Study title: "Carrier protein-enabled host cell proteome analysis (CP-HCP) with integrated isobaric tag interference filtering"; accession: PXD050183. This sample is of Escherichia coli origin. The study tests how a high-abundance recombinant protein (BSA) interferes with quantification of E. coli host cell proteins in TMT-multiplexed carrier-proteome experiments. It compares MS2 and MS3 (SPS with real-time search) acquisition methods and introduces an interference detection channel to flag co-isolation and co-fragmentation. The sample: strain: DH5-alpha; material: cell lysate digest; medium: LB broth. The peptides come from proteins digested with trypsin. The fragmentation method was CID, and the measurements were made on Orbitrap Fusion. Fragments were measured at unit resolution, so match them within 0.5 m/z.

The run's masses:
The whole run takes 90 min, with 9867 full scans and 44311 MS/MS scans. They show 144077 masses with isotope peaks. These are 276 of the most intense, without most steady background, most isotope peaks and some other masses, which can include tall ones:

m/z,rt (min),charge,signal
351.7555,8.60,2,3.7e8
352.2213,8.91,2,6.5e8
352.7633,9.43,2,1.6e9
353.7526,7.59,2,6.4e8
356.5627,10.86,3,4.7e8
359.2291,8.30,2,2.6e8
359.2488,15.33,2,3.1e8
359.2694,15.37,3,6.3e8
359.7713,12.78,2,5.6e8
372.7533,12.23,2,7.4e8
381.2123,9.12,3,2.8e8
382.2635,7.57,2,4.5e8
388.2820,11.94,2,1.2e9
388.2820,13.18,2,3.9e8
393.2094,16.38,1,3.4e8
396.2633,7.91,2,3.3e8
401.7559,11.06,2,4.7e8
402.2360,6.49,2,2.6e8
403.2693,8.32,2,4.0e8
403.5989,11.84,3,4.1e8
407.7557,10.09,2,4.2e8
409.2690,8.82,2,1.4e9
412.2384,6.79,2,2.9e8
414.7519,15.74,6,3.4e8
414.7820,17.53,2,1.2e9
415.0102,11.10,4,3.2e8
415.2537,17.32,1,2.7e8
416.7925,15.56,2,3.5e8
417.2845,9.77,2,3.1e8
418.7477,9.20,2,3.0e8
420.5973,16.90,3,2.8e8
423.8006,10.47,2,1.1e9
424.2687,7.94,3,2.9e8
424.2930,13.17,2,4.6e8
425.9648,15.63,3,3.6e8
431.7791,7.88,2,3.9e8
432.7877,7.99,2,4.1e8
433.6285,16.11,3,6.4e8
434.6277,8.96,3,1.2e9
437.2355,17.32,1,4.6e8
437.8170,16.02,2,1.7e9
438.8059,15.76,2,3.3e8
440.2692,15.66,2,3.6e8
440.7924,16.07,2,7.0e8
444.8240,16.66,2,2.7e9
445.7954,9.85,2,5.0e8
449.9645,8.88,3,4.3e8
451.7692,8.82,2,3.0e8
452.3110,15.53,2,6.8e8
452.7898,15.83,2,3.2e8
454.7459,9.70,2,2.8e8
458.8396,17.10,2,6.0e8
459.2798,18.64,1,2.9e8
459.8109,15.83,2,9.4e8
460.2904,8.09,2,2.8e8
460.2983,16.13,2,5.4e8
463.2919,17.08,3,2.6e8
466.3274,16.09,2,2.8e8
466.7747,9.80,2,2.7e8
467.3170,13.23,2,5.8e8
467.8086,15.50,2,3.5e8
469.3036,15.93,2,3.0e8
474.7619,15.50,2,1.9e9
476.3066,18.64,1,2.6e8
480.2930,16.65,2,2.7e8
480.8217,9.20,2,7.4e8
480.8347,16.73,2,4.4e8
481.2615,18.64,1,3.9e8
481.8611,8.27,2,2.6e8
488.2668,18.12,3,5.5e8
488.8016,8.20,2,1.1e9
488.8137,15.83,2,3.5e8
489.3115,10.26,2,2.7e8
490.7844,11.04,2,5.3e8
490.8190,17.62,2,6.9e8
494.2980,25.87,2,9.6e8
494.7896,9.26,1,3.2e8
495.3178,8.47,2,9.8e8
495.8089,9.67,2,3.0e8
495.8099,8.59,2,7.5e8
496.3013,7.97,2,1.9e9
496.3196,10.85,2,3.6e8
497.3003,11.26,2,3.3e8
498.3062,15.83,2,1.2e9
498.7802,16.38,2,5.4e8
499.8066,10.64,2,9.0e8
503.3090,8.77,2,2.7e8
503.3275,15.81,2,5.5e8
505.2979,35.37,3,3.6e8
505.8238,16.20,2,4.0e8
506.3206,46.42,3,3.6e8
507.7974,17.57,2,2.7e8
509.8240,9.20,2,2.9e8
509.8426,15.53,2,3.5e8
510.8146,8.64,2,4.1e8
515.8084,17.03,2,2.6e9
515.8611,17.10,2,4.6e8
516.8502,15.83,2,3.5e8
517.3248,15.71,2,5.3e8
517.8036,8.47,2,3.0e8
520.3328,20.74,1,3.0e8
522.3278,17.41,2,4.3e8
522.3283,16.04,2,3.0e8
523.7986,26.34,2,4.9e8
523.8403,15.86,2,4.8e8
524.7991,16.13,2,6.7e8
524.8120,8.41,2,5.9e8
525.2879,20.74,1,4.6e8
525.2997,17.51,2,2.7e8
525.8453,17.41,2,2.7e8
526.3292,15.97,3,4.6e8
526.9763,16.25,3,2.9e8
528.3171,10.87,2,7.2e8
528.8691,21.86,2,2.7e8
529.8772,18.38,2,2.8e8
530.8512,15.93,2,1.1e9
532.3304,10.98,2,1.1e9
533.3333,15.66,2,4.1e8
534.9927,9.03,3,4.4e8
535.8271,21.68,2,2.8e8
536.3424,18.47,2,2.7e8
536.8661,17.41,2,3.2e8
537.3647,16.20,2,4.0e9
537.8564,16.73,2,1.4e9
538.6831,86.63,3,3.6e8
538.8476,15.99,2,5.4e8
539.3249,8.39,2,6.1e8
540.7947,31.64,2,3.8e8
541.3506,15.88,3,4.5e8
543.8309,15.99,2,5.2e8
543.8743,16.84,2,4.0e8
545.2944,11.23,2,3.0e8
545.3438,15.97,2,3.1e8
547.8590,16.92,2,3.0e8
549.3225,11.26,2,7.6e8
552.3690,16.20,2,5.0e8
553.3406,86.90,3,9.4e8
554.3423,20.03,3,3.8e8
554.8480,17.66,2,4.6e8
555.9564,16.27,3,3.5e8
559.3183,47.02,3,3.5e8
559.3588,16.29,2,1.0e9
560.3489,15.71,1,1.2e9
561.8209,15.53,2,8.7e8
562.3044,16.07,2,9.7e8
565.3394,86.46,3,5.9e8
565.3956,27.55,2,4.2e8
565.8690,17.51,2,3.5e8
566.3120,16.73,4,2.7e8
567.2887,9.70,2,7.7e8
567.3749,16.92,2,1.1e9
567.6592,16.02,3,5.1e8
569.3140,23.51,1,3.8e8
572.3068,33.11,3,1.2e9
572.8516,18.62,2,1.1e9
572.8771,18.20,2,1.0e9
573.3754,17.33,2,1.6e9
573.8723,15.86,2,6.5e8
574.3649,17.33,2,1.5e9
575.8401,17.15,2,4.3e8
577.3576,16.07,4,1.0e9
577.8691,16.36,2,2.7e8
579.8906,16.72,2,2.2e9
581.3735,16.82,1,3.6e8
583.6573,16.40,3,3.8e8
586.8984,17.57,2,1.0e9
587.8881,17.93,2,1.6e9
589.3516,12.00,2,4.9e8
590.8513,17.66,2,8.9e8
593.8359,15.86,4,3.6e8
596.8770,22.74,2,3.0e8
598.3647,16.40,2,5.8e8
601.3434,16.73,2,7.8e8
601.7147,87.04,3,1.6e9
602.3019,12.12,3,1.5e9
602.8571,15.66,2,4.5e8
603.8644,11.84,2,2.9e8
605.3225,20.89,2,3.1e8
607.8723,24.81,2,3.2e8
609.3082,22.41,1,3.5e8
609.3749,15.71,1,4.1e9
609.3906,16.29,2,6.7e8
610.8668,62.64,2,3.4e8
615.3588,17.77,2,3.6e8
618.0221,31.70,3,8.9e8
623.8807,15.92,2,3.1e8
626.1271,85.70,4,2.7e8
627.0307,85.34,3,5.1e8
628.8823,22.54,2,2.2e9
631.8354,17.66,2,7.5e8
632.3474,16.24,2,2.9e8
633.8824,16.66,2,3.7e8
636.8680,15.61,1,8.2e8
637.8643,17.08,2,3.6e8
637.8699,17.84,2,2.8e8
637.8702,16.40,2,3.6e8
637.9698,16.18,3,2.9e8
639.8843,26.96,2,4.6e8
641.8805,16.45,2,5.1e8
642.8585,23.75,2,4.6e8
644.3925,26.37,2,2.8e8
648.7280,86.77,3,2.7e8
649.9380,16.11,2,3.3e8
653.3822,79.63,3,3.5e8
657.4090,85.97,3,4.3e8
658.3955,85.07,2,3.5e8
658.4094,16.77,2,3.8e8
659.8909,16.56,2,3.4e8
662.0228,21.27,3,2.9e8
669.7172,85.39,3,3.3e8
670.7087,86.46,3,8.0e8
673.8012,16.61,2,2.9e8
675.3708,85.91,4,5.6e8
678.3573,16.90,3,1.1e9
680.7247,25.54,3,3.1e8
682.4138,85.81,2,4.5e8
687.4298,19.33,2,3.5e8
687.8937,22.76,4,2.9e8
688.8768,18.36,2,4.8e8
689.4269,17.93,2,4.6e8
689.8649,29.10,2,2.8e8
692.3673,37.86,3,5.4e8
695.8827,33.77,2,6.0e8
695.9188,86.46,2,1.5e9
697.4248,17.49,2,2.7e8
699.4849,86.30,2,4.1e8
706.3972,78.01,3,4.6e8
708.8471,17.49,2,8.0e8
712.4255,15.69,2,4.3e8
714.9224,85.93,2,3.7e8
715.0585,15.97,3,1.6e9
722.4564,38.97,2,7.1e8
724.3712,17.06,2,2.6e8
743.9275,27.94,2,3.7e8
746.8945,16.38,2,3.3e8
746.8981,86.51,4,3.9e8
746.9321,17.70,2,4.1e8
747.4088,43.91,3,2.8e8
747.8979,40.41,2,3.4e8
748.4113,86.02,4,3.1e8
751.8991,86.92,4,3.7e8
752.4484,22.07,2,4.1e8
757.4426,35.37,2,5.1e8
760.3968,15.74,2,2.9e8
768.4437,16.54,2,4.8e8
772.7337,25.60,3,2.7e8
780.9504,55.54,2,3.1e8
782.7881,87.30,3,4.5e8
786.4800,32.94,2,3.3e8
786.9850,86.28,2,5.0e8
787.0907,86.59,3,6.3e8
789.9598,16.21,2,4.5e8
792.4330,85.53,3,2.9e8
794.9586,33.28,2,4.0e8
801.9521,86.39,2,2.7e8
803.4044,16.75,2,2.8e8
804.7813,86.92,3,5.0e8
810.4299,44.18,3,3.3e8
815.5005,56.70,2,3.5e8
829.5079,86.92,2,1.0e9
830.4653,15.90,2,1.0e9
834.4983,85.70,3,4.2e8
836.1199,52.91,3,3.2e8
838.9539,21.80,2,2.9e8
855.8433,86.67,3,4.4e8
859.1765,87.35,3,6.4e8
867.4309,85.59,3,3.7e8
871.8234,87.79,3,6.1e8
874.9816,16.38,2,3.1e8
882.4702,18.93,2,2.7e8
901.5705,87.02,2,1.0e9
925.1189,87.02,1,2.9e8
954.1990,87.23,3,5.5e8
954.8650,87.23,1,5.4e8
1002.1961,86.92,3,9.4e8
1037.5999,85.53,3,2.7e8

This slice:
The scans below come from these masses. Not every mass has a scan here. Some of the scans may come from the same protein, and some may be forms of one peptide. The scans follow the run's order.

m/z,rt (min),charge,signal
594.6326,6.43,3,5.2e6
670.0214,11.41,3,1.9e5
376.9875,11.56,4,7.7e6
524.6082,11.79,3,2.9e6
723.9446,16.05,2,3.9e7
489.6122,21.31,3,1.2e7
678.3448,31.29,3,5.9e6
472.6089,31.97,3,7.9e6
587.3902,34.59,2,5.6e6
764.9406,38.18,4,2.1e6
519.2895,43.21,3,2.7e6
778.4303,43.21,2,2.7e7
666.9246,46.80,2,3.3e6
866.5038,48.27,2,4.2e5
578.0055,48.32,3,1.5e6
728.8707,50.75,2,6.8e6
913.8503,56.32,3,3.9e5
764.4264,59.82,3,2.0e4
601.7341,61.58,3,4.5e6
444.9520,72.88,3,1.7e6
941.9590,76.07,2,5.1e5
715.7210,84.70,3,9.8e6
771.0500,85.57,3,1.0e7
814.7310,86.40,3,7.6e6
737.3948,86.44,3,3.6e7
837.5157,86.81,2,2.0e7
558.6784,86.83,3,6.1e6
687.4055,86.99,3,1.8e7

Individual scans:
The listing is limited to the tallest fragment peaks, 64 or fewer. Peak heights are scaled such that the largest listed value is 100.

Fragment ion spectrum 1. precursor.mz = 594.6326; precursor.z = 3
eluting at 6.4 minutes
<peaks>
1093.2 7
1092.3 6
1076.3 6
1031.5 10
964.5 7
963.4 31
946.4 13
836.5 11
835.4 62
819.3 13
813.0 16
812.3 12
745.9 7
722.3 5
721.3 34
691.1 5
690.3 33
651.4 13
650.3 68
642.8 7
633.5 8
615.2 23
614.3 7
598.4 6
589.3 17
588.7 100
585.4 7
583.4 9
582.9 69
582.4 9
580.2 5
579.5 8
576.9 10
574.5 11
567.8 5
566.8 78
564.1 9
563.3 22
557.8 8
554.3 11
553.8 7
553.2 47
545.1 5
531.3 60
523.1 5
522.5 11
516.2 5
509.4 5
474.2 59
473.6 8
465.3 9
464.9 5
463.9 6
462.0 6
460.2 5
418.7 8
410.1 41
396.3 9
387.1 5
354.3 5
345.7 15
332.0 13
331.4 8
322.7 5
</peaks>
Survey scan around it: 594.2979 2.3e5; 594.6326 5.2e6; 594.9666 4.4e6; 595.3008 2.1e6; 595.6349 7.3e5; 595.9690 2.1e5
What it could be:
#1 (+229.16)-HADHEQNASTSTVR, 0.99
Source protein: Citrate synthase (gltA, P0ABH7)
Fragment matches:
p-H2O 3+: 588.7
b8 2+: 566.8
y6: 650.3
y8: 835.4
b7 2+: 531.3
b6 2+: 474.2
b3: 553.2
b5 2+ or a2: 410.1
y7: 721.3
b4: 690.3
y9: 963.4
y11 2+: 615.2
y5: 563.3
b4 2+: 345.7
y9-NH3: 946.4
y6 M+1: 651.4
b5: 819.3
y8 M+1: 836.5
y5 M+1: 564.1
b8-H2O 2+: 557.8
y9 M+1: 964.5
b4 M+1: 691.1
y7 M+1: 722.3

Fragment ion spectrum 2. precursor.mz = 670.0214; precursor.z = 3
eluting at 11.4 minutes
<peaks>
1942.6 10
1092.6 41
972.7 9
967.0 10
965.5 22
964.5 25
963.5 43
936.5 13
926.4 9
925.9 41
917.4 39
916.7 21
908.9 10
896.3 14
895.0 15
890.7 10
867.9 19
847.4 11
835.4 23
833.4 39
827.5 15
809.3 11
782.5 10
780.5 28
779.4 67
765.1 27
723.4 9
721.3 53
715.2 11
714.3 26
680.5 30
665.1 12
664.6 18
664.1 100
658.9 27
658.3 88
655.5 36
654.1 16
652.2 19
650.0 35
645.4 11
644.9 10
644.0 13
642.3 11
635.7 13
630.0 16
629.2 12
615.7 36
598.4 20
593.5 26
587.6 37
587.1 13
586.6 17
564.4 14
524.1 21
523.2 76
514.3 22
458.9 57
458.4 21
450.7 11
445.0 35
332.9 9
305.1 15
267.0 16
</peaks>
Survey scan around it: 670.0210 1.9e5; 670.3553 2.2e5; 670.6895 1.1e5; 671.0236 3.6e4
Relative to scan 1, this peptide measures about 226.17 Da heavier. Recurring here: that scan's y6, y7, y8, y9 and y11 2+. Shifted by that mass, divided by the ion's charge: that scan's b3 to 779.4 (b5 here), b4 2+ to 458.9 (b6 2+ here), b6 2+ to 587.6 (b8 2+ here).
What it could be:
#1 (+229.16)-ILHADHEQNASTSTVR, 0.99
Source protein: Citrate synthase (gltA, P0ABH7)
Fragment matches:
p-H2O 3+: 664.1
b7 2+: 523.2
b5: 779.4
b6 2+: 458.9
y7: 721.3
y9: 963.5
y10: 1092.6
b15 2+: 917.4
y15 2+: 833.4
b8 2+: 587.6
y11 2+: 615.7
y6: 650.0
b5 M+1: 780.5
b12-H2O 2+: 765.1
b3: 593.5
b11-H2O 2+: 714.3
y9 M+1: 964.5
y8: 835.4
b14 2+: 867.9
b15-NH3 2+ or b15-H2O 2+: 908.9
b4 2+: 332.9
b11 2+: 723.4

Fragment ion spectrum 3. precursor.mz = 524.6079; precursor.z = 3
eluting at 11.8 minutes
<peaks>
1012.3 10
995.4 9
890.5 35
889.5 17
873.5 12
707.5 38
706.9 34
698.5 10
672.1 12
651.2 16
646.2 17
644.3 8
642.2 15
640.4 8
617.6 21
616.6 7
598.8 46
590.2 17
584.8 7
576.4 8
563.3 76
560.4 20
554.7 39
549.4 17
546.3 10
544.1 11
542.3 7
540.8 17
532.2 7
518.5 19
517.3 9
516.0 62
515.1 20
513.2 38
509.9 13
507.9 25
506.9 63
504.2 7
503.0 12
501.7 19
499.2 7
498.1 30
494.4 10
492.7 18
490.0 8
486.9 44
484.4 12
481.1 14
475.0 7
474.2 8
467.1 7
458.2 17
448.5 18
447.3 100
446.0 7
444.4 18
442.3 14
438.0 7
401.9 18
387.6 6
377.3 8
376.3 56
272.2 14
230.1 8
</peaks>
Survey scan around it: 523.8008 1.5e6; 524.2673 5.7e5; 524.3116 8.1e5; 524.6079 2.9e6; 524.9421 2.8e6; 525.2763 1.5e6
What it could be:
#1 NPQEHYNELAK(+229.16), 0.99
Source protein: Phosphoglucomutase (pgm, P36938)
Fragment matches:
y2: 447.3
b9 2+: 563.3
b8 2+: 506.9
y1: 376.3
b10 2+: 598.8
y10 3+: 486.9
y3: 560.4
y2 M+1: 448.5
b7 2+: 442.3
b8: 1012.3
y1 M+1: 377.3
y3-H2O: 542.3

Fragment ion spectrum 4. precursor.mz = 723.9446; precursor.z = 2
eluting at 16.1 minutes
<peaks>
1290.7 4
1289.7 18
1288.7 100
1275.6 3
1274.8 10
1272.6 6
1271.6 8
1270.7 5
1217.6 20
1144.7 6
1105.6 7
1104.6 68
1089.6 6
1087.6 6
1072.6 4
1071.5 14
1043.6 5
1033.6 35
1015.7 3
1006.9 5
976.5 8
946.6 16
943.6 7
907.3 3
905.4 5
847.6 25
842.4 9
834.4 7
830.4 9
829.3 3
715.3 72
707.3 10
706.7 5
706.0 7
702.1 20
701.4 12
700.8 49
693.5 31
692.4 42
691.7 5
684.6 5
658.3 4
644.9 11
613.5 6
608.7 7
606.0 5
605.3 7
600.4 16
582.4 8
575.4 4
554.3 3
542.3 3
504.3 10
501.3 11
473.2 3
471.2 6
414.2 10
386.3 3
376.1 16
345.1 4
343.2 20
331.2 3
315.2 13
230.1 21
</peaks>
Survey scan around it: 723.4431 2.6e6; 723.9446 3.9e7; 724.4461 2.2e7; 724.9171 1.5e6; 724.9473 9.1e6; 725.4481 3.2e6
What it could be:
#1 (+229.16)-LQAAATSAQK(+229.16), 0.90
#2 (+229.16)-IASVQNTQK(+229.16), 0.05
Source protein: Phosphoglucomutase (pgm, P36938)
Fragment matches for the first candidate:
p-H2O 2+: 715.3
y9: 1104.6
b1: 343.2
y1: 376.1
b9: 1071.5
a1: 315.2
y2: 504.3
y8: 976.5
y9 M+1: 1105.6
b8: 943.6
y6: 834.4
b2: 471.2
y9-NH3: 1087.6
y7: 905.4
a9: 1043.6
b9 M+1: 1072.6
y3: 575.4
b3: 542.3

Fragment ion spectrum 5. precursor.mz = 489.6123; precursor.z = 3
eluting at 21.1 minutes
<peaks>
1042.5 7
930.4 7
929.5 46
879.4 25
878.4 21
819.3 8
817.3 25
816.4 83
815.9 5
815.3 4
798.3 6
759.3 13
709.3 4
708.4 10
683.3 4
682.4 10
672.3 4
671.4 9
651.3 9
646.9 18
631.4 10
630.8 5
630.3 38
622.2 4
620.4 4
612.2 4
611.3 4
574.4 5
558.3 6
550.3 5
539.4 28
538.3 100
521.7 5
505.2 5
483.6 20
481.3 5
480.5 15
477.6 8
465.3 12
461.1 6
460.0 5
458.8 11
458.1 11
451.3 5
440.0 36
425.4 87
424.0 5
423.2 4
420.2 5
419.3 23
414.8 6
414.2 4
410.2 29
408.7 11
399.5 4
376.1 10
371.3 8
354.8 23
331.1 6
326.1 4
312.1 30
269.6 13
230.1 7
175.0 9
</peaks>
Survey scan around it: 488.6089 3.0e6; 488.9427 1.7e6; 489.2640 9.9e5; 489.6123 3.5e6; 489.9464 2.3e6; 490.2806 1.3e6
What it could be:
#1 (+229.16)-IDGDEGILLHR, 0.99
Source protein: Citrate synthase (gltA, P0ABH7)
Fragment matches:
y4: 538.3
y3: 425.4
b6: 816.4
b7: 929.5
b4: 630.3
y2: 312.1
y7-H2O 2+: 410.2
y4 M+1: 539.4
b6 M+1: 817.3
y6 2+: 354.8
y7 2+: 419.3
p-H2O 3+: 483.6
b10 2+: 646.9
b5: 759.3
y4 2+: 269.6
b7 2+: 465.3
b2: 458.1
b6 2+: 408.7
y6: 708.4
y1: 175.0
y5: 651.3
b5-H2O 2+: 371.3
b7 M+1: 930.4
b8: 1042.5
b6-H2O: 798.3
b8 2+: 521.7
y9 2+: 505.2
b4-H2O: 612.2
y6 M+1: 709.3

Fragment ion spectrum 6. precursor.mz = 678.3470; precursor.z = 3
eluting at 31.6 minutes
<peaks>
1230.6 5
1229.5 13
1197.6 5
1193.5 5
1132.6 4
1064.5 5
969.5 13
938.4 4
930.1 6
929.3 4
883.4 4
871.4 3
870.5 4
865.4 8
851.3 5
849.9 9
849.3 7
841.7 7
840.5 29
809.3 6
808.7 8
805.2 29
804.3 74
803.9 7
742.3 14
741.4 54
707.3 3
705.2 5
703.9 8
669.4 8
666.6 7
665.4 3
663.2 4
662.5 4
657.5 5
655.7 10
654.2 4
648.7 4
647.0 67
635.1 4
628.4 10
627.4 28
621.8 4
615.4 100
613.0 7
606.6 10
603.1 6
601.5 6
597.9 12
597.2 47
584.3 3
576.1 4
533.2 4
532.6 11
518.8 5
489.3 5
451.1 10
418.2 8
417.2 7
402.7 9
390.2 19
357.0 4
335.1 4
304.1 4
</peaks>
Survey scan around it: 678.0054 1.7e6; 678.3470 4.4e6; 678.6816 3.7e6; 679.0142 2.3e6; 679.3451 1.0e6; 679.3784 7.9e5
What it could be:
#1 (+229.16)-STPC(+57.02)EPYEVNPILER, 0.99
Source protein: Citrate synthase (gltA, P0ABH7)
Fragment matches:
y10 2+: 615.4
b5: 804.3
b9 2+: 647.0
y6: 741.4
b8 2+: 597.2
b5 M+1: 805.2
y7: 840.5
y5: 627.4
a2: 390.2
y6 M+1: 742.3
y10: 1229.5
y8: 969.5
b7 2+: 532.6
y5 M+1: 628.4
y14-H2O 2+: 849.9
b5 2+: 402.7
b10 2+: 703.9
b13 2+: 865.4
b2: 418.2
y3: 417.2
y7 M+1: 841.7
b14 2+: 930.1
b8: 1193.5
y10 M+1: 1230.6
b7: 1064.5
b6-H2O: 883.4
y9: 1132.6
y2: 304.1

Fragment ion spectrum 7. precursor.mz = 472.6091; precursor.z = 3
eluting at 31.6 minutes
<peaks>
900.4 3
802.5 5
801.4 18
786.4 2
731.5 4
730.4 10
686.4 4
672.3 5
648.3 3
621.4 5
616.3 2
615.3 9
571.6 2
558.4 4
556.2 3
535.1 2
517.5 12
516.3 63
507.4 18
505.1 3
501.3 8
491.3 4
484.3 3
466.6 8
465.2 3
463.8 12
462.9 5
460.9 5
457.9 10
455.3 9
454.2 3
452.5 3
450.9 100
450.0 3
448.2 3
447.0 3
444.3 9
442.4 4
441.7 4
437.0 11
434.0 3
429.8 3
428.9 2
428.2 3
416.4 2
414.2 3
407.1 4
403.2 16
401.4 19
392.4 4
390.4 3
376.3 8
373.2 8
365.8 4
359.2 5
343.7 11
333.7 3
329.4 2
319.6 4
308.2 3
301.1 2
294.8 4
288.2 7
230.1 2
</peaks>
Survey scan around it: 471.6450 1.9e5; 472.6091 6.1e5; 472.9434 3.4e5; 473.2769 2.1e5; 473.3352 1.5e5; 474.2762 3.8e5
What it could be:
#1 (+229.16)-GTLGQDVIDIR, 0.99
Source protein: Citrate synthase (gltA, P0ABH7)
Fragment matches:
b7 2+: 450.9
y4: 516.3
b6 2+: 401.4
b8 2+: 507.4
b6: 801.4
y3: 403.2
b5 2+: 343.7
y6: 730.4
y5: 615.3
p-H2O 3+: 466.6
b3: 501.3
y2: 288.2
b6 M+1: 802.5
y6 2+: 365.8
b5: 686.4
b4: 558.4
y6 M+1: 731.5
y7 2+: 429.8
b7: 900.4
y5 2+: 308.2
y5 M+1: 616.3

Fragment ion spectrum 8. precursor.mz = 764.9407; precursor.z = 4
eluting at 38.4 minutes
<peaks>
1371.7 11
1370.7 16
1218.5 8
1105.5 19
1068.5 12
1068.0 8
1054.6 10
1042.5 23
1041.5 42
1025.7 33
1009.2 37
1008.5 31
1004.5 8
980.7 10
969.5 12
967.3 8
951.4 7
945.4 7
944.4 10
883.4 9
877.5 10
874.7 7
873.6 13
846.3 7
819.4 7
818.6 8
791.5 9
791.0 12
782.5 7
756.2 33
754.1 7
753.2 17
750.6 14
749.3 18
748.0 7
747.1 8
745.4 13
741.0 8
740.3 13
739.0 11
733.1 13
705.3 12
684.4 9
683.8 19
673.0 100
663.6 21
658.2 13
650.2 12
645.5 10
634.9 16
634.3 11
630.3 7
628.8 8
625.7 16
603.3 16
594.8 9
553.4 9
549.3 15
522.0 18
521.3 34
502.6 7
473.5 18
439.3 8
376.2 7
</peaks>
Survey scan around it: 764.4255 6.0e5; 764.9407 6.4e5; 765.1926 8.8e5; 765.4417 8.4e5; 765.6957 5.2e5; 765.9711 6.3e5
What it could be:
#1 (+229.16)-K(+229.16)GGPLADGIVITPSHNPPEDGGIK(+229.16), 0.99
Source protein: Phosphoglucomutase (pgm, P36938)
Fragment matches:
b16 3+: 673.0
y8: 1041.5
y8 2+: 521.3
b16 2+: 1008.5
y8 M+1: 1042.5
b18 2+: 1105.5
b10 2+: 683.8
y4: 603.3
b7 2+: 549.3
b17 3+: 705.3
b12 2+: 791.0
y12 2+: 739.0
y17 2+: 980.7
y7: 944.4
b14 2+: 883.4
y7 M+1: 945.4
b15 2+: 951.4
y14 2+: 846.3
y1: 376.2

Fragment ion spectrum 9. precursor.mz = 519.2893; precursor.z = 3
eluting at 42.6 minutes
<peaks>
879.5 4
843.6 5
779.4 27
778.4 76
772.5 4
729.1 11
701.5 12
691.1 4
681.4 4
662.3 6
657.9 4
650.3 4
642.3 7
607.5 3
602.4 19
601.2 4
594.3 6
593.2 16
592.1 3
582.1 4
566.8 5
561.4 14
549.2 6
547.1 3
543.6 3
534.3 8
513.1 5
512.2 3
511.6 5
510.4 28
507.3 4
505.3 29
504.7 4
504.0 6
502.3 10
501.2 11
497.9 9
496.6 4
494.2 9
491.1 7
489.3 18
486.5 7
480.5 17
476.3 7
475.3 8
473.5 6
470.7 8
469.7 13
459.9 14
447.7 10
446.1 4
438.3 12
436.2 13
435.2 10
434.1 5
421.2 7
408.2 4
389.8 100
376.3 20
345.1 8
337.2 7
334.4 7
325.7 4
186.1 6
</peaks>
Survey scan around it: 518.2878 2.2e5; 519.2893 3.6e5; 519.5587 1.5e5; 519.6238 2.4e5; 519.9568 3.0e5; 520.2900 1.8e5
What it could be:
#1 (+229.16)-YSIGQPFVYPR, 0.99
Source protein: Citrate synthase (gltA, P0ABH7)
Fragment matches:
y6 2+ or b5 2+: 389.8
y6 or b5: 778.4
b3: 593.2
b8 2+: 561.4
b6 2+: 438.3
y3: 435.2
y4: 534.3
b3 M+1: 594.3
y5: 681.4
b4: 650.3

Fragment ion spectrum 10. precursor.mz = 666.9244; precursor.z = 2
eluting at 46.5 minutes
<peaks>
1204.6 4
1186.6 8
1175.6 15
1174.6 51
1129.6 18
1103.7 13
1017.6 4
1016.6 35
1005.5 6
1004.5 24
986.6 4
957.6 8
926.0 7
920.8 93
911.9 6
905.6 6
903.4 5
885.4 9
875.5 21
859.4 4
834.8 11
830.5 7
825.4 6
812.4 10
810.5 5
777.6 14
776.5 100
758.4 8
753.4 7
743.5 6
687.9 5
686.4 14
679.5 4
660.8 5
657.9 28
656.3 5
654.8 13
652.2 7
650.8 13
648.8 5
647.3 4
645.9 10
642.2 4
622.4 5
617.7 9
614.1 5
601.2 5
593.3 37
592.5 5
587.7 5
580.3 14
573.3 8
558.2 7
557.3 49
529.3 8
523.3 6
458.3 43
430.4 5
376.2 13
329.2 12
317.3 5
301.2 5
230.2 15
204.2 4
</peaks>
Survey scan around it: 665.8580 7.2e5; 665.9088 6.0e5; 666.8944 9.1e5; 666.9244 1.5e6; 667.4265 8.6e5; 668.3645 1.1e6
What it could be:
#1 (+229.16)-VEVPVGFK(+229.16), 0.99
Source protein: Phosphoglucomutase (pgm, P36938)
Fragment matches:
y5: 776.5
b3: 557.3
b2: 458.3
p-H2O 2+: 657.9
y7: 1004.5
y6: 875.5
y3: 580.3
y5 M+1: 777.6
y1: 376.2
b1: 329.2
a3: 529.3
b7: 957.6
b5: 753.4
b3 M+1: 558.2
y7 M+1: 1005.5
y2: 523.3
b6: 810.5
a1: 301.2
a2: 430.4
y7-H2O: 986.6
y4: 679.5

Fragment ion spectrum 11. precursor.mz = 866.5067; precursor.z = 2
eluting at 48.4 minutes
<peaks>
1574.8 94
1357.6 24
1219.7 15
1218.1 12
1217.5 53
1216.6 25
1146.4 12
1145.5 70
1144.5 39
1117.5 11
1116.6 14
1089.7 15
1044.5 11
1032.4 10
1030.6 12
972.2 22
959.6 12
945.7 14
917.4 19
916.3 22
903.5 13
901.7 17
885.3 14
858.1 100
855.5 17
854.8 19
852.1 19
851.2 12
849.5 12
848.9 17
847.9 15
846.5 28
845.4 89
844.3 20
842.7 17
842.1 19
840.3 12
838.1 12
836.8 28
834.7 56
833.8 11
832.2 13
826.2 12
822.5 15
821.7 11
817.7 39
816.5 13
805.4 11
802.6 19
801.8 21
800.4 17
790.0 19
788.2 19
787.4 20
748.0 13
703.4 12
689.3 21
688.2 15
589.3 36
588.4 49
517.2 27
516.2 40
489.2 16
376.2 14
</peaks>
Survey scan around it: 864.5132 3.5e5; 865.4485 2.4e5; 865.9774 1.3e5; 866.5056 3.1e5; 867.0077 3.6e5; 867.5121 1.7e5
What it could be:
#1 (+229.16)-NGDTAVELDVLK(+229.16), 0.99
Source protein: Citrate synthase (gltA, P0ABH7)
Fragment matches:
y3: 588.4
b3: 516.2
b9: 1144.5
y9: 1216.6
b7: 916.3
b6: 787.4
y2: 489.2
b5: 688.2
y6: 945.7
y1: 376.2
y5: 816.5
y4: 703.4
y7: 1044.5

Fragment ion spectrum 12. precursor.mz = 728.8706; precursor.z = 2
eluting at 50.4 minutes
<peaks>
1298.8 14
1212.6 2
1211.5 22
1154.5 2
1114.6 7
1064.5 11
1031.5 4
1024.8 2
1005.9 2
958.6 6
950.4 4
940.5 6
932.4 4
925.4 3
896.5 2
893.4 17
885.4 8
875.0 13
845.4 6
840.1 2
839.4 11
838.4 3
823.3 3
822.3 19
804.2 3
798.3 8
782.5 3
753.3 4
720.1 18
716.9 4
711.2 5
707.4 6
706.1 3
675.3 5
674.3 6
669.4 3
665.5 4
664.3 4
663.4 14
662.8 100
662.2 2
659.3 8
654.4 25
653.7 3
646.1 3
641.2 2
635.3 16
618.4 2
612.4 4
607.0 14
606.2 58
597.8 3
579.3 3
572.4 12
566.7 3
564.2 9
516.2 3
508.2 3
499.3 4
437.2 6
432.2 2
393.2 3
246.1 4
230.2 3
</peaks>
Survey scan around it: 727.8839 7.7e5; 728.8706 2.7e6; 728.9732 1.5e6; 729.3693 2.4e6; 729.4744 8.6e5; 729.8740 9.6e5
What it could be:
#1 (+229.16)-NDLSYAGNFLN, 0.99
Source protein: Citrate synthase (gltA, P0ABH7)
Fragment matches:
b9: 1211.5
b5: 822.3
p-H2O 2+: 720.1
b6: 893.4
y6: 635.3
b3: 572.4
b8: 1064.5
y5: 564.2
y7: 798.3
b4: 659.3
y8: 885.4
b7-H2O: 932.4
y2: 246.1
b7: 950.4
y3: 393.2
b5 M+1: 823.3
b9 M+1: 1212.6
b4-H2O: 641.2

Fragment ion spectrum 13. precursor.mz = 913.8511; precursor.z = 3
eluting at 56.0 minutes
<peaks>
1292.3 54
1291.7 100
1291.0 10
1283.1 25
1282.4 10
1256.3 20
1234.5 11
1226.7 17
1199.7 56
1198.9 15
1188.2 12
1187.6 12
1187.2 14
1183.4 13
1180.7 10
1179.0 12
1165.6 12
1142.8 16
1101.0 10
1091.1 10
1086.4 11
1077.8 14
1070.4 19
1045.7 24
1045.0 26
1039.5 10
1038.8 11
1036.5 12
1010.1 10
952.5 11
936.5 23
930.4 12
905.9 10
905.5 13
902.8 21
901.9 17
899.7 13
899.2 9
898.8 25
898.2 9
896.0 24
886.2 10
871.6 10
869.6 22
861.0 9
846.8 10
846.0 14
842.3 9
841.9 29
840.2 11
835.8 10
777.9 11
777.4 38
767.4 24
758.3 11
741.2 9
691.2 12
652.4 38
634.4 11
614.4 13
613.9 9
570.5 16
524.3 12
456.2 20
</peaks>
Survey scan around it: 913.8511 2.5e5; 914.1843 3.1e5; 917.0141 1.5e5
What it could be:
#1 (+229.16)-ILLNGEK(+229.16)PTQEQYDEFK(+229.16), 0.99
Source protein: Citrate synthase (gltA, P0ABH7)
Fragment matches:
b10 2+: 777.4
y3: 652.4
y4: 767.4
b6: 869.6
b2: 456.2
b7: 1226.7
y15 2+: 1142.8
b12 2+: 905.5
y5: 930.4
y7: 1187.6
y14 2+: 1086.4
b7 2+: 613.9

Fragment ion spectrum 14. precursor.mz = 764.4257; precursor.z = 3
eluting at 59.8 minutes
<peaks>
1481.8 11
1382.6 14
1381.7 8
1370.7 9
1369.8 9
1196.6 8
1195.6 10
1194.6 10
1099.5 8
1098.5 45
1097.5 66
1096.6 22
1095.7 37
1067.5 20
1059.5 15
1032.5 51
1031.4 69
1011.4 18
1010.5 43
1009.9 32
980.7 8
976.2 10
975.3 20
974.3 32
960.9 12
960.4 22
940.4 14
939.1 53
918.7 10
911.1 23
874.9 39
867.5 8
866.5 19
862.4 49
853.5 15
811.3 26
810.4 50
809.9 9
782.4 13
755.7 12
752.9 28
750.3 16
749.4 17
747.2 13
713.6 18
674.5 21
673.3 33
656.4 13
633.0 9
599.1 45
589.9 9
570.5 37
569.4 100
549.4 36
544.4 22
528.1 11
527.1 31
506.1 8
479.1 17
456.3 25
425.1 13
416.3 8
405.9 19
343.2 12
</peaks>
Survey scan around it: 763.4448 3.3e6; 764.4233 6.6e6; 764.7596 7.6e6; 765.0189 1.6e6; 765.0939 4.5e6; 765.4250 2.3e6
What it could be:
#1 (+229.16)-ILIPTVNDVSAEHEQALGR, 0.99
Source protein: Purine nucleoside phosphoramidase (hinT, P0ACE8)
Fragment matches:
b3: 569.4
y10: 1097.5
y7: 810.4
y16 2+: 862.4
y10 M+1: 1098.5
y11 2+: 599.1
y9: 1010.5
b14 2+: 874.9
b8: 1095.7
b3 M+1: 570.5
y10 2+: 549.4
y6: 673.3
b16 2+: 974.3
y7 M+1: 811.3
b2: 456.3
y5: 544.4
b8 M+1: 1096.6
y7 2+: 405.9
b6: 866.5
y9 M+1: 1011.4
y13 2+: 713.6
b5-H2O: 749.4
b18 2+: 1059.5
y12 2+: 656.4
b1: 343.2
b12: 1481.8
b9: 1194.6
y17 2+: 918.7
y11-H2O 2+: 589.9
b13 2+: 809.9
y4: 416.3
y9 2+: 506.1
b6 M+1: 867.5
b7: 980.7
y11: 1196.6

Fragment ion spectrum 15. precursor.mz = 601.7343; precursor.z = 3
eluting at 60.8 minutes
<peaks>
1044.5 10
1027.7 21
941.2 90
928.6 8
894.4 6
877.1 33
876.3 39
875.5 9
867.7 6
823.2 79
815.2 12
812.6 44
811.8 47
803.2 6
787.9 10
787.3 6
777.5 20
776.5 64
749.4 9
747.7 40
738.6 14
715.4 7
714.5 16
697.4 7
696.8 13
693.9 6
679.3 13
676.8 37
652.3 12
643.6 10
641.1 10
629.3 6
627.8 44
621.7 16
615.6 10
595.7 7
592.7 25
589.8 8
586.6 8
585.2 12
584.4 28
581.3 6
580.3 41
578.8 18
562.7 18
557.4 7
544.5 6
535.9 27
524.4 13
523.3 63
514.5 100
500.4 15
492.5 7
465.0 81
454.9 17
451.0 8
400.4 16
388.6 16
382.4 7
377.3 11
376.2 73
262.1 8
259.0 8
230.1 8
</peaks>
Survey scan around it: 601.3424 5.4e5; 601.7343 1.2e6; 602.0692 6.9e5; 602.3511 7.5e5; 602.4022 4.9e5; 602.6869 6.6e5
Against scan 10, this peptide measures about 470.35 Da heavier. Shared peaks include scan 10's y1, y2, y3, y4, y5 and y6. Moved by the same mass: scan 10's b2 to 928.6 (b4 here), b3 to 1027.7 (b5 here).
What it could be:
#1 (+229.16)-K(+229.16)LVEVPVGFK(+229.16), 0.99
Source protein: Phosphoglucomutase (pgm, P36938)
Fragment matches:
b5 2+: 514.5
b4 2+: 465.0
y1: 376.2
y5: 776.5
y2: 523.3
y3: 580.3
b5: 1027.7
y5 M+1: 777.5
y5 2+: 388.6
b9 2+: 714.5
b3 2+: 400.4
y2 M+1: 524.4
y4: 679.3
y1 M+1: 377.3
b8 2+: 641.1
y6: 875.5
y2 2+: 262.1
b4: 928.6
p-H2O 3+: 595.7
y3 M+1: 581.3

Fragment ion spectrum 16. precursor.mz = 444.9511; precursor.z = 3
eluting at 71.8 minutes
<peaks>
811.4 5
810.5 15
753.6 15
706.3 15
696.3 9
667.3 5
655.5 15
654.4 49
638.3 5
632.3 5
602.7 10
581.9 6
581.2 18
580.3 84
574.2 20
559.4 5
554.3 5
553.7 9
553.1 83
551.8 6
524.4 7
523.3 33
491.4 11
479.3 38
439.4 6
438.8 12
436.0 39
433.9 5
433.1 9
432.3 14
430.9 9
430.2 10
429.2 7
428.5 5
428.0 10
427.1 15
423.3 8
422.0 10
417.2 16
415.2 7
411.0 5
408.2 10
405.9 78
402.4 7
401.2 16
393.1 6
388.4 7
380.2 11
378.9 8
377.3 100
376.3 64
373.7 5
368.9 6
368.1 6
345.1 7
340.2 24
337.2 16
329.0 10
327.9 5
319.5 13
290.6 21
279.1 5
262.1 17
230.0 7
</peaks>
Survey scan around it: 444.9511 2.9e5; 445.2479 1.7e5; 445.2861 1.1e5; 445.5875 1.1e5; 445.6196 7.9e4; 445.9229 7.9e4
The same neutral mass as scan 10, in a different charge state, but 25 min later. Shared peaks include that scan's b5, b6, y1, y2 and y3.
What it could be:
#1 (+229.16)-VEVPVGFK(+229.16), 0.99
Source protein: Phosphoglucomutase (pgm, P36938)
Fragment matches:
b5 2+: 377.3
y3: 580.3
b6 2+: 405.9
y1: 376.3
b4: 654.4
b7 2+: 479.3
y2: 523.3
y4 2+: 340.2
y3 M+1: 581.2
b6: 810.5
b4 M+1: 655.5
b5: 753.6
y2 M+1: 524.4
b6 M+1: 811.4

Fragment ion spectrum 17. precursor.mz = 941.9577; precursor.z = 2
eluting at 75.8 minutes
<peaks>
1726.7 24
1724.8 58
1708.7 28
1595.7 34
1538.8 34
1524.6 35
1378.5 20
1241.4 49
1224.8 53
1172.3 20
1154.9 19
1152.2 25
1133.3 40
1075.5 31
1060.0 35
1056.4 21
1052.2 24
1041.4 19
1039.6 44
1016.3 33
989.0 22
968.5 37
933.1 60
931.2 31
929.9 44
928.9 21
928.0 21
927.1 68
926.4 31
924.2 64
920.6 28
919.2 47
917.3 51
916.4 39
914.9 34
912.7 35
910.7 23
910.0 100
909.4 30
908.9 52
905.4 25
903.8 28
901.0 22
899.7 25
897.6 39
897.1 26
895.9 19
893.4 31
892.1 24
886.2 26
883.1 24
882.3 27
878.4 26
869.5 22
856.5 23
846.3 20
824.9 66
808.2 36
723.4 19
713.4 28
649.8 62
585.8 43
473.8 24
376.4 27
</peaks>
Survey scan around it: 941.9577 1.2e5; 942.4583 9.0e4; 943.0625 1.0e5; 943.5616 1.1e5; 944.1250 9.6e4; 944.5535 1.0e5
What it could be:
#1 (+229.16)-DC(+57.02)SSEC(+57.02)AMAGLLALR, 0.99
Source protein: Phosphoglucomutase (pgm, P36938)
Fragment matches:
p-H2O 2+: 933.1
b9: 1241.4
b7: 1039.6
b6: 968.5
b5: 808.2
b12: 1524.6
b13: 1595.7
y14: 1538.8
y10: 1075.5
b14: 1708.7
y7: 713.4

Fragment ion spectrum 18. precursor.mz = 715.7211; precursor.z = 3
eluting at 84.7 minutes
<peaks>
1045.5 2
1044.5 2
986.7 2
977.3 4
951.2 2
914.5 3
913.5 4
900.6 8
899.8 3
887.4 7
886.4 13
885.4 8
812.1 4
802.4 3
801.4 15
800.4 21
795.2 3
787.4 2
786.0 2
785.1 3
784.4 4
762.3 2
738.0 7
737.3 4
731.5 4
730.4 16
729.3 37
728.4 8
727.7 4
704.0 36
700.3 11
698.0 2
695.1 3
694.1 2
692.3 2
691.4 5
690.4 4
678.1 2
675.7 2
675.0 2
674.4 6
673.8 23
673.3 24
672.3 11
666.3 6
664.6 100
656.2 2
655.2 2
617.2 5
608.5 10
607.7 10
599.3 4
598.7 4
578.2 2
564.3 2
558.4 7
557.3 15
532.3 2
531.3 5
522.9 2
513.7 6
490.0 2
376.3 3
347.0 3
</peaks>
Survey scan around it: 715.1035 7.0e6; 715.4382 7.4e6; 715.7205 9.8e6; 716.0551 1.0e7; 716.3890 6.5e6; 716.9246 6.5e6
What it could be:
#1 (+229.16)-LSPEMVSASTLAGDPITAR, 0.99
Source protein: Phosphoglucomutase (pgm, P36938)
Fragment matches:
b11-H2O 2+: 664.6
y7: 729.3
b11 2+: 673.3
y8: 800.4
y7 M+1: 730.4
y5: 557.3
b6: 886.4
y6: 672.3
b10-H2O 2+: 607.7
b6 M+1: 887.4
y5 M+1: 558.4
y9: 913.5
y9 M+1: 914.5
b5: 787.4
b8: 1044.5
b8 M+1: 1045.5

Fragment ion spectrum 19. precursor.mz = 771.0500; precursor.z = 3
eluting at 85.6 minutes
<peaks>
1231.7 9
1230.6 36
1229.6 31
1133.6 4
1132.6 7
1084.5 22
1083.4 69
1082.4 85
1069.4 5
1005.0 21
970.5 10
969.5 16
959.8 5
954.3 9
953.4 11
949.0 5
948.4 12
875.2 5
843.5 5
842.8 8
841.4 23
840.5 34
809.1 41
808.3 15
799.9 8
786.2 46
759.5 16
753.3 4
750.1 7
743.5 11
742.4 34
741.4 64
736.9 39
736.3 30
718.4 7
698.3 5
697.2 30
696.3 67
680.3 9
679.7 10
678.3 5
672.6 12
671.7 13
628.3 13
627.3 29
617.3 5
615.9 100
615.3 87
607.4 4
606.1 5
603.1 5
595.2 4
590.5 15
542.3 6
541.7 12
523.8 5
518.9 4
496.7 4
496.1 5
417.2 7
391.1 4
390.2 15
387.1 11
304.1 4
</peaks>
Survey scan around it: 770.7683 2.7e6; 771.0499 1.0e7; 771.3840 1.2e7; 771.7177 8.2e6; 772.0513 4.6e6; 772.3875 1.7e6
Against scan 6, the neutral mass is about 278.11 Da heavier. The peaks in common include scan 6's y3, y5, y6, y7, y8, y9, y10 and y10 2+. Shifted by that mass, divided by the ion's charge: scan 6's b2 to 696.3 (b4 here), b5 to 1082.4 (b7 here), b5 2+ to 541.7 (b7 2+ here), b7 2+ to 671.7 (b9 2+ here), b8 2+ to 736.3 (b10 2+ here).
What it could be:
#1 (+229.16)-MFSTPC(+57.02)EPYEVNPILER, 0.99
Source protein: Citrate synthase (gltA, P0ABH7)
Fragment matches:
y10 2+: 615.3
b7: 1082.4
b7 M+1: 1083.4
b4: 696.3
y6: 741.4
b11 2+: 786.2
y6 M+1: 742.4
y7: 840.5
y10: 1229.6
b10 2+: 736.3
b4 M+1: 697.2
y5: 627.3
y7 M+1: 841.4
b15 2+: 1005.0
y8: 969.5
b8 2+: 590.5
y13 2+: 808.3
y5 M+1: 628.3
b9 2+: 671.7
b14 2+: 948.4
b7 2+: 541.7
b6: 953.4
y8 M+1: 970.5
y11 2+: 679.7
b12 2+: 842.8
y13-NH3 2+ or y13-H2O 2+: 799.9
y9: 1132.6
y3: 417.2
b4-H2O: 678.3
y9 M+1: 1133.6
y2: 304.1
b3: 595.2

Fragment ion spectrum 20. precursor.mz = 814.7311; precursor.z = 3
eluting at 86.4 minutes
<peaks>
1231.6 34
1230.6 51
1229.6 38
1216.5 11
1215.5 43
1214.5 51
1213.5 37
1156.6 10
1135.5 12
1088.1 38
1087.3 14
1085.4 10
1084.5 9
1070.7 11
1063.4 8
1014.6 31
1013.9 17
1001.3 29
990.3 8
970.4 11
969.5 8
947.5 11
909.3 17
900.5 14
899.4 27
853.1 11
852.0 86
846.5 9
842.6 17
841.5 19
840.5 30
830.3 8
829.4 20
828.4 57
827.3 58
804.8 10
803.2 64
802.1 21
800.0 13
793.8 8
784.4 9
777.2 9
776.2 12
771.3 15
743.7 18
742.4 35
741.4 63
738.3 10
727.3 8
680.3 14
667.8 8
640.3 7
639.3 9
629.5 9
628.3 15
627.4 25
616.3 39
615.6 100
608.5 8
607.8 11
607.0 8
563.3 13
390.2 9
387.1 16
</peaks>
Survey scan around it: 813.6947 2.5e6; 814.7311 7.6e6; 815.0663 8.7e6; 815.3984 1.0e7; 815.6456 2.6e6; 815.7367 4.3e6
Against scan 19, this peptide measures about 131.04 Da heavier. The peaks in common include that scan's y5, y6, y7, y8, y10 and y10 2+. Shifted by that mass, divided by the ion's charge: that scan's b4 to 827.3 (b5 here), b6 to 1084.5 (b7 here), b7 to 1213.5 (b8 here), b10 2+ to 802.1 (b11 2+ here).
What it could be:
#1 (+229.16)-MMFSTPC(+57.02)EPYEVNPILER, 0.90
Source protein: Citrate synthase (gltA, P0ABH7)
Fragment matches:
y10 2+: 615.6
y6: 741.4
b5: 827.3
y10: 1229.6
b8: 1213.5
y6 M+1: 742.4
y7: 840.5
b13-H2O 2+: 899.4
y5: 627.4
b11 2+: 802.1
y7 M+1: 841.5
b3: 639.3
b7: 1084.5
y8: 969.5

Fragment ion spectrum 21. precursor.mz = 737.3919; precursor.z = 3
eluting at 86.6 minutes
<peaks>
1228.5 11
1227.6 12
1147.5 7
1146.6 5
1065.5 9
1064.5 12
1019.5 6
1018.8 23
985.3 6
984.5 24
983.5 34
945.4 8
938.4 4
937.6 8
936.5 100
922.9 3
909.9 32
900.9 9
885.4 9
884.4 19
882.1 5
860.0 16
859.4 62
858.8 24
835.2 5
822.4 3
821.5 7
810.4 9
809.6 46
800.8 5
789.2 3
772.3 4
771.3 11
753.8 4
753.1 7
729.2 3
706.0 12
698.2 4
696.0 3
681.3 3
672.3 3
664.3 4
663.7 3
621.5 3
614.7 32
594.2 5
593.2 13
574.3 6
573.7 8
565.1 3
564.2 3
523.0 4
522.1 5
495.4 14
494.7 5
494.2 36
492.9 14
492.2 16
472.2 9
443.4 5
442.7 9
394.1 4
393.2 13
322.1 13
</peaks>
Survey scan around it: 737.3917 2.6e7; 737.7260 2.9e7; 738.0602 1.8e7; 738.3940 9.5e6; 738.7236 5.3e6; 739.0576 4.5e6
What it could be:
#1 (+229.16)-EIPSDIVYQDDLVTAFR, 0.99
Source protein: Purine nucleoside phosphoramidase (hinT, P0ACE8)
Fragment matches:
y8: 936.5
b13 2+: 859.4
b12 2+: 809.6
y4: 494.2
b7: 983.5
y10 2+: 614.7
b14 2+: 909.9
b7 M+1: 984.5
b16 2+: 1018.8
b6: 884.4
b7 2+: 492.2
y3: 393.2
y2: 322.1
y5: 593.2
y9: 1064.5
y10: 1227.6
y10 M+1: 1228.5
b5: 771.3
y9 M+1: 1065.5
b2: 472.2
b6 2+: 442.7
b14-H2O 2+ or b14-NH3 2+: 900.9
b6 M+1: 885.4
y8 M+1: 937.6
b8 2+: 573.7
b8: 1146.6
y5 M+1: 594.2
b5 M+1: 772.3
y3 M+1: 394.1
y11 2+: 663.7

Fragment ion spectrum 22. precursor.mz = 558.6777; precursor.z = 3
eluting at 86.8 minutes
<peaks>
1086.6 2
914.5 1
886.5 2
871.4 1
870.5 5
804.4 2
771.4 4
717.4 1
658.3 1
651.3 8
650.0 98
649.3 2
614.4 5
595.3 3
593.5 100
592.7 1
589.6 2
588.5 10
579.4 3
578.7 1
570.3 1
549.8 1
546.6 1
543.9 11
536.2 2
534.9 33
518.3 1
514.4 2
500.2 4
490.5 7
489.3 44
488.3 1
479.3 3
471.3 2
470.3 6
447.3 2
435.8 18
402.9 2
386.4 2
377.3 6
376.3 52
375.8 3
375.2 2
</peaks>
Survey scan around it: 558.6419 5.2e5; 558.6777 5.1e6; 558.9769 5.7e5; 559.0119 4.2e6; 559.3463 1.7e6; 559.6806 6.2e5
What it could be:
#1 (+229.16)-EAVEIVSEVLK(+229.16), 0.99
Source protein: Phosphoglucomutase (pgm, P36938)
Fragment matches:
b9 2+: 593.5
b10 2+: 650.0
y1: 376.3
y2: 489.3
b8-H2O 2+: 534.9
b6 2+: 435.8
b8 2+: 543.9
y3: 588.5
y2 M+1: 490.5
b7-H2O 2+: 470.3
b6: 870.5
b5: 771.4
b7 2+: 479.3
b8: 1086.6
y5 2+: 402.9
y5: 804.4
b5 2+: 386.4
y3 M+1: 589.6
b6 M+1: 871.4

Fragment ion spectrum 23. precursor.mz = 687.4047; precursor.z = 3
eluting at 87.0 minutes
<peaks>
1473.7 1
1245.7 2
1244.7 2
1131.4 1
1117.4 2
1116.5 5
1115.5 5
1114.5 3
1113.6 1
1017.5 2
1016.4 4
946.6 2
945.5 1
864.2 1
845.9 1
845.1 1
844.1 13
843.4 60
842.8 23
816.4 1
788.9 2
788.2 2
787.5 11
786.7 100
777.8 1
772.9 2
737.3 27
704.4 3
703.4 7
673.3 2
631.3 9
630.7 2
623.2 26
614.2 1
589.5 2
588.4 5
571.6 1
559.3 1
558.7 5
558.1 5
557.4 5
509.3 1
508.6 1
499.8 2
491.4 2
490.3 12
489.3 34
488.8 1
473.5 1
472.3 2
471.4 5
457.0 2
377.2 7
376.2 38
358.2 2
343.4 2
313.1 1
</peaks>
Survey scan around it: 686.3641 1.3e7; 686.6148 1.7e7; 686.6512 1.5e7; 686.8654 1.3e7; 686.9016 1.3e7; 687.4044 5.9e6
What it could be:
#1 (+229.16)-LTLN(+0.98)GDTAVELDVLK(+229.16), 0.45
Source protein: Citrate synthase (gltA, P0ABH7), if the peptide is right
Fragment matches:
b13 2+: 786.7
b14 2+: 843.4
y1: 376.2
y2: 489.3
b12 2+: 737.3
b10 2+: 623.2
y2 M+1: 490.3
y4: 703.4
y1 M+1: 377.2
y3: 588.4
y2-H2O: 471.4
b3: 557.4
b8: 1016.4
y4 M+1: 704.4
y1-H2O: 358.2
b8 M+1: 1017.5
y3 M+1: 589.5
y2-H2O M+1: 472.3

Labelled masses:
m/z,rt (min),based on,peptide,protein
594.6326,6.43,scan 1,(+229.16)-HADHEQNASTSTVR,gltA
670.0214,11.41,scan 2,(+229.16)-ILHADHEQNASTSTVR,gltA
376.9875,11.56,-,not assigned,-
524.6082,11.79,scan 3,NPQEHYNELAK(+229.16),pgm
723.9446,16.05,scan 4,(+229.16)-LQAAATSAQK(+229.16),pgm
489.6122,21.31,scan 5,(+229.16)-IDGDEGILLHR,gltA
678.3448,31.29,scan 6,(+229.16)-STPC(+57.02)EPYEVNPILER,gltA
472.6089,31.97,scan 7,(+229.16)-GTLGQDVIDIR,gltA
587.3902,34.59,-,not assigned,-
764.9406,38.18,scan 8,(+229.16)-K(+229.16)GGPLADGIVITPSHNPPEDGGIK(+229.16),pgm
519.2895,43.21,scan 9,(+229.16)-YSIGQPFVYPR,gltA
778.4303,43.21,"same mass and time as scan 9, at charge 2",(+229.16)-YSIGQPFVYPR,gltA
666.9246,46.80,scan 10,(+229.16)-VEVPVGFK(+229.16),pgm
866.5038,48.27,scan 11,(+229.16)-NGDTAVELDVLK(+229.16),gltA
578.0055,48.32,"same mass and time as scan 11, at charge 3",(+229.16)-NGDTAVELDVLK(+229.16),gltA
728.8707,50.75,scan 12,(+229.16)-NDLSYAGNFLN,gltA
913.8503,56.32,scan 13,(+229.16)-ILLNGEK(+229.16)PTQEQYDEFK(+229.16),gltA
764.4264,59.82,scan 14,(+229.16)-ILIPTVNDVSAEHEQALGR,hinT
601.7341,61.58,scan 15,(+229.16)-K(+229.16)LVEVPVGFK(+229.16),pgm
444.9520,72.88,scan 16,(+229.16)-VEVPVGFK(+229.16),pgm
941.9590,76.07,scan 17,(+229.16)-DC(+57.02)SSEC(+57.02)AMAGLLALR,pgm
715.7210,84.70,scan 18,(+229.16)-LSPEMVSASTLAGDPITAR,pgm
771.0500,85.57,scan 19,(+229.16)-MFSTPC(+57.02)EPYEVNPILER,gltA
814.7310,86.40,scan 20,(+229.16)-MMFSTPC(+57.02)EPYEVNPILER,gltA
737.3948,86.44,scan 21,(+229.16)-EIPSDIVYQDDLVTAFR,hinT
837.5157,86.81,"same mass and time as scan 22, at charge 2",(+229.16)-EAVEIVSEVLK(+229.16),pgm
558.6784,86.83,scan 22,(+229.16)-EAVEIVSEVLK(+229.16),pgm
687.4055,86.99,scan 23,(+229.16)-LTLN(+0.98)GDTAVELDVLK(+229.16) (only a guess),"gltA, if the peptide is right"

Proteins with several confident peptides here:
- Scans 1, 2, 5, 6, 7, 9, 11, 12, 13, 19 and 20: 11 peptides of Citrate synthase (gltA, P0ABH7). These scans cover residues 11-33, 60-70, 89-105, 179-218 and 225-240 of its 427 residues. Scan 23 may belong here too.
- Scans 3, 4, 8, 10, 15, 16, 17, 18 and 22: 8 peptides of Phosphoglucomutase (pgm, P36938). These scans cover residues 133-156, 280-294, 365-374, 428-438, 448-457, 463-481 and 534-544 of its 546 residues.
- Scans 14 and 21: 2 peptides of Purine nucleoside phosphoramidase (hinT, P0ACE8). These scans cover residues 14-30 and 46-64 of its 119 residues.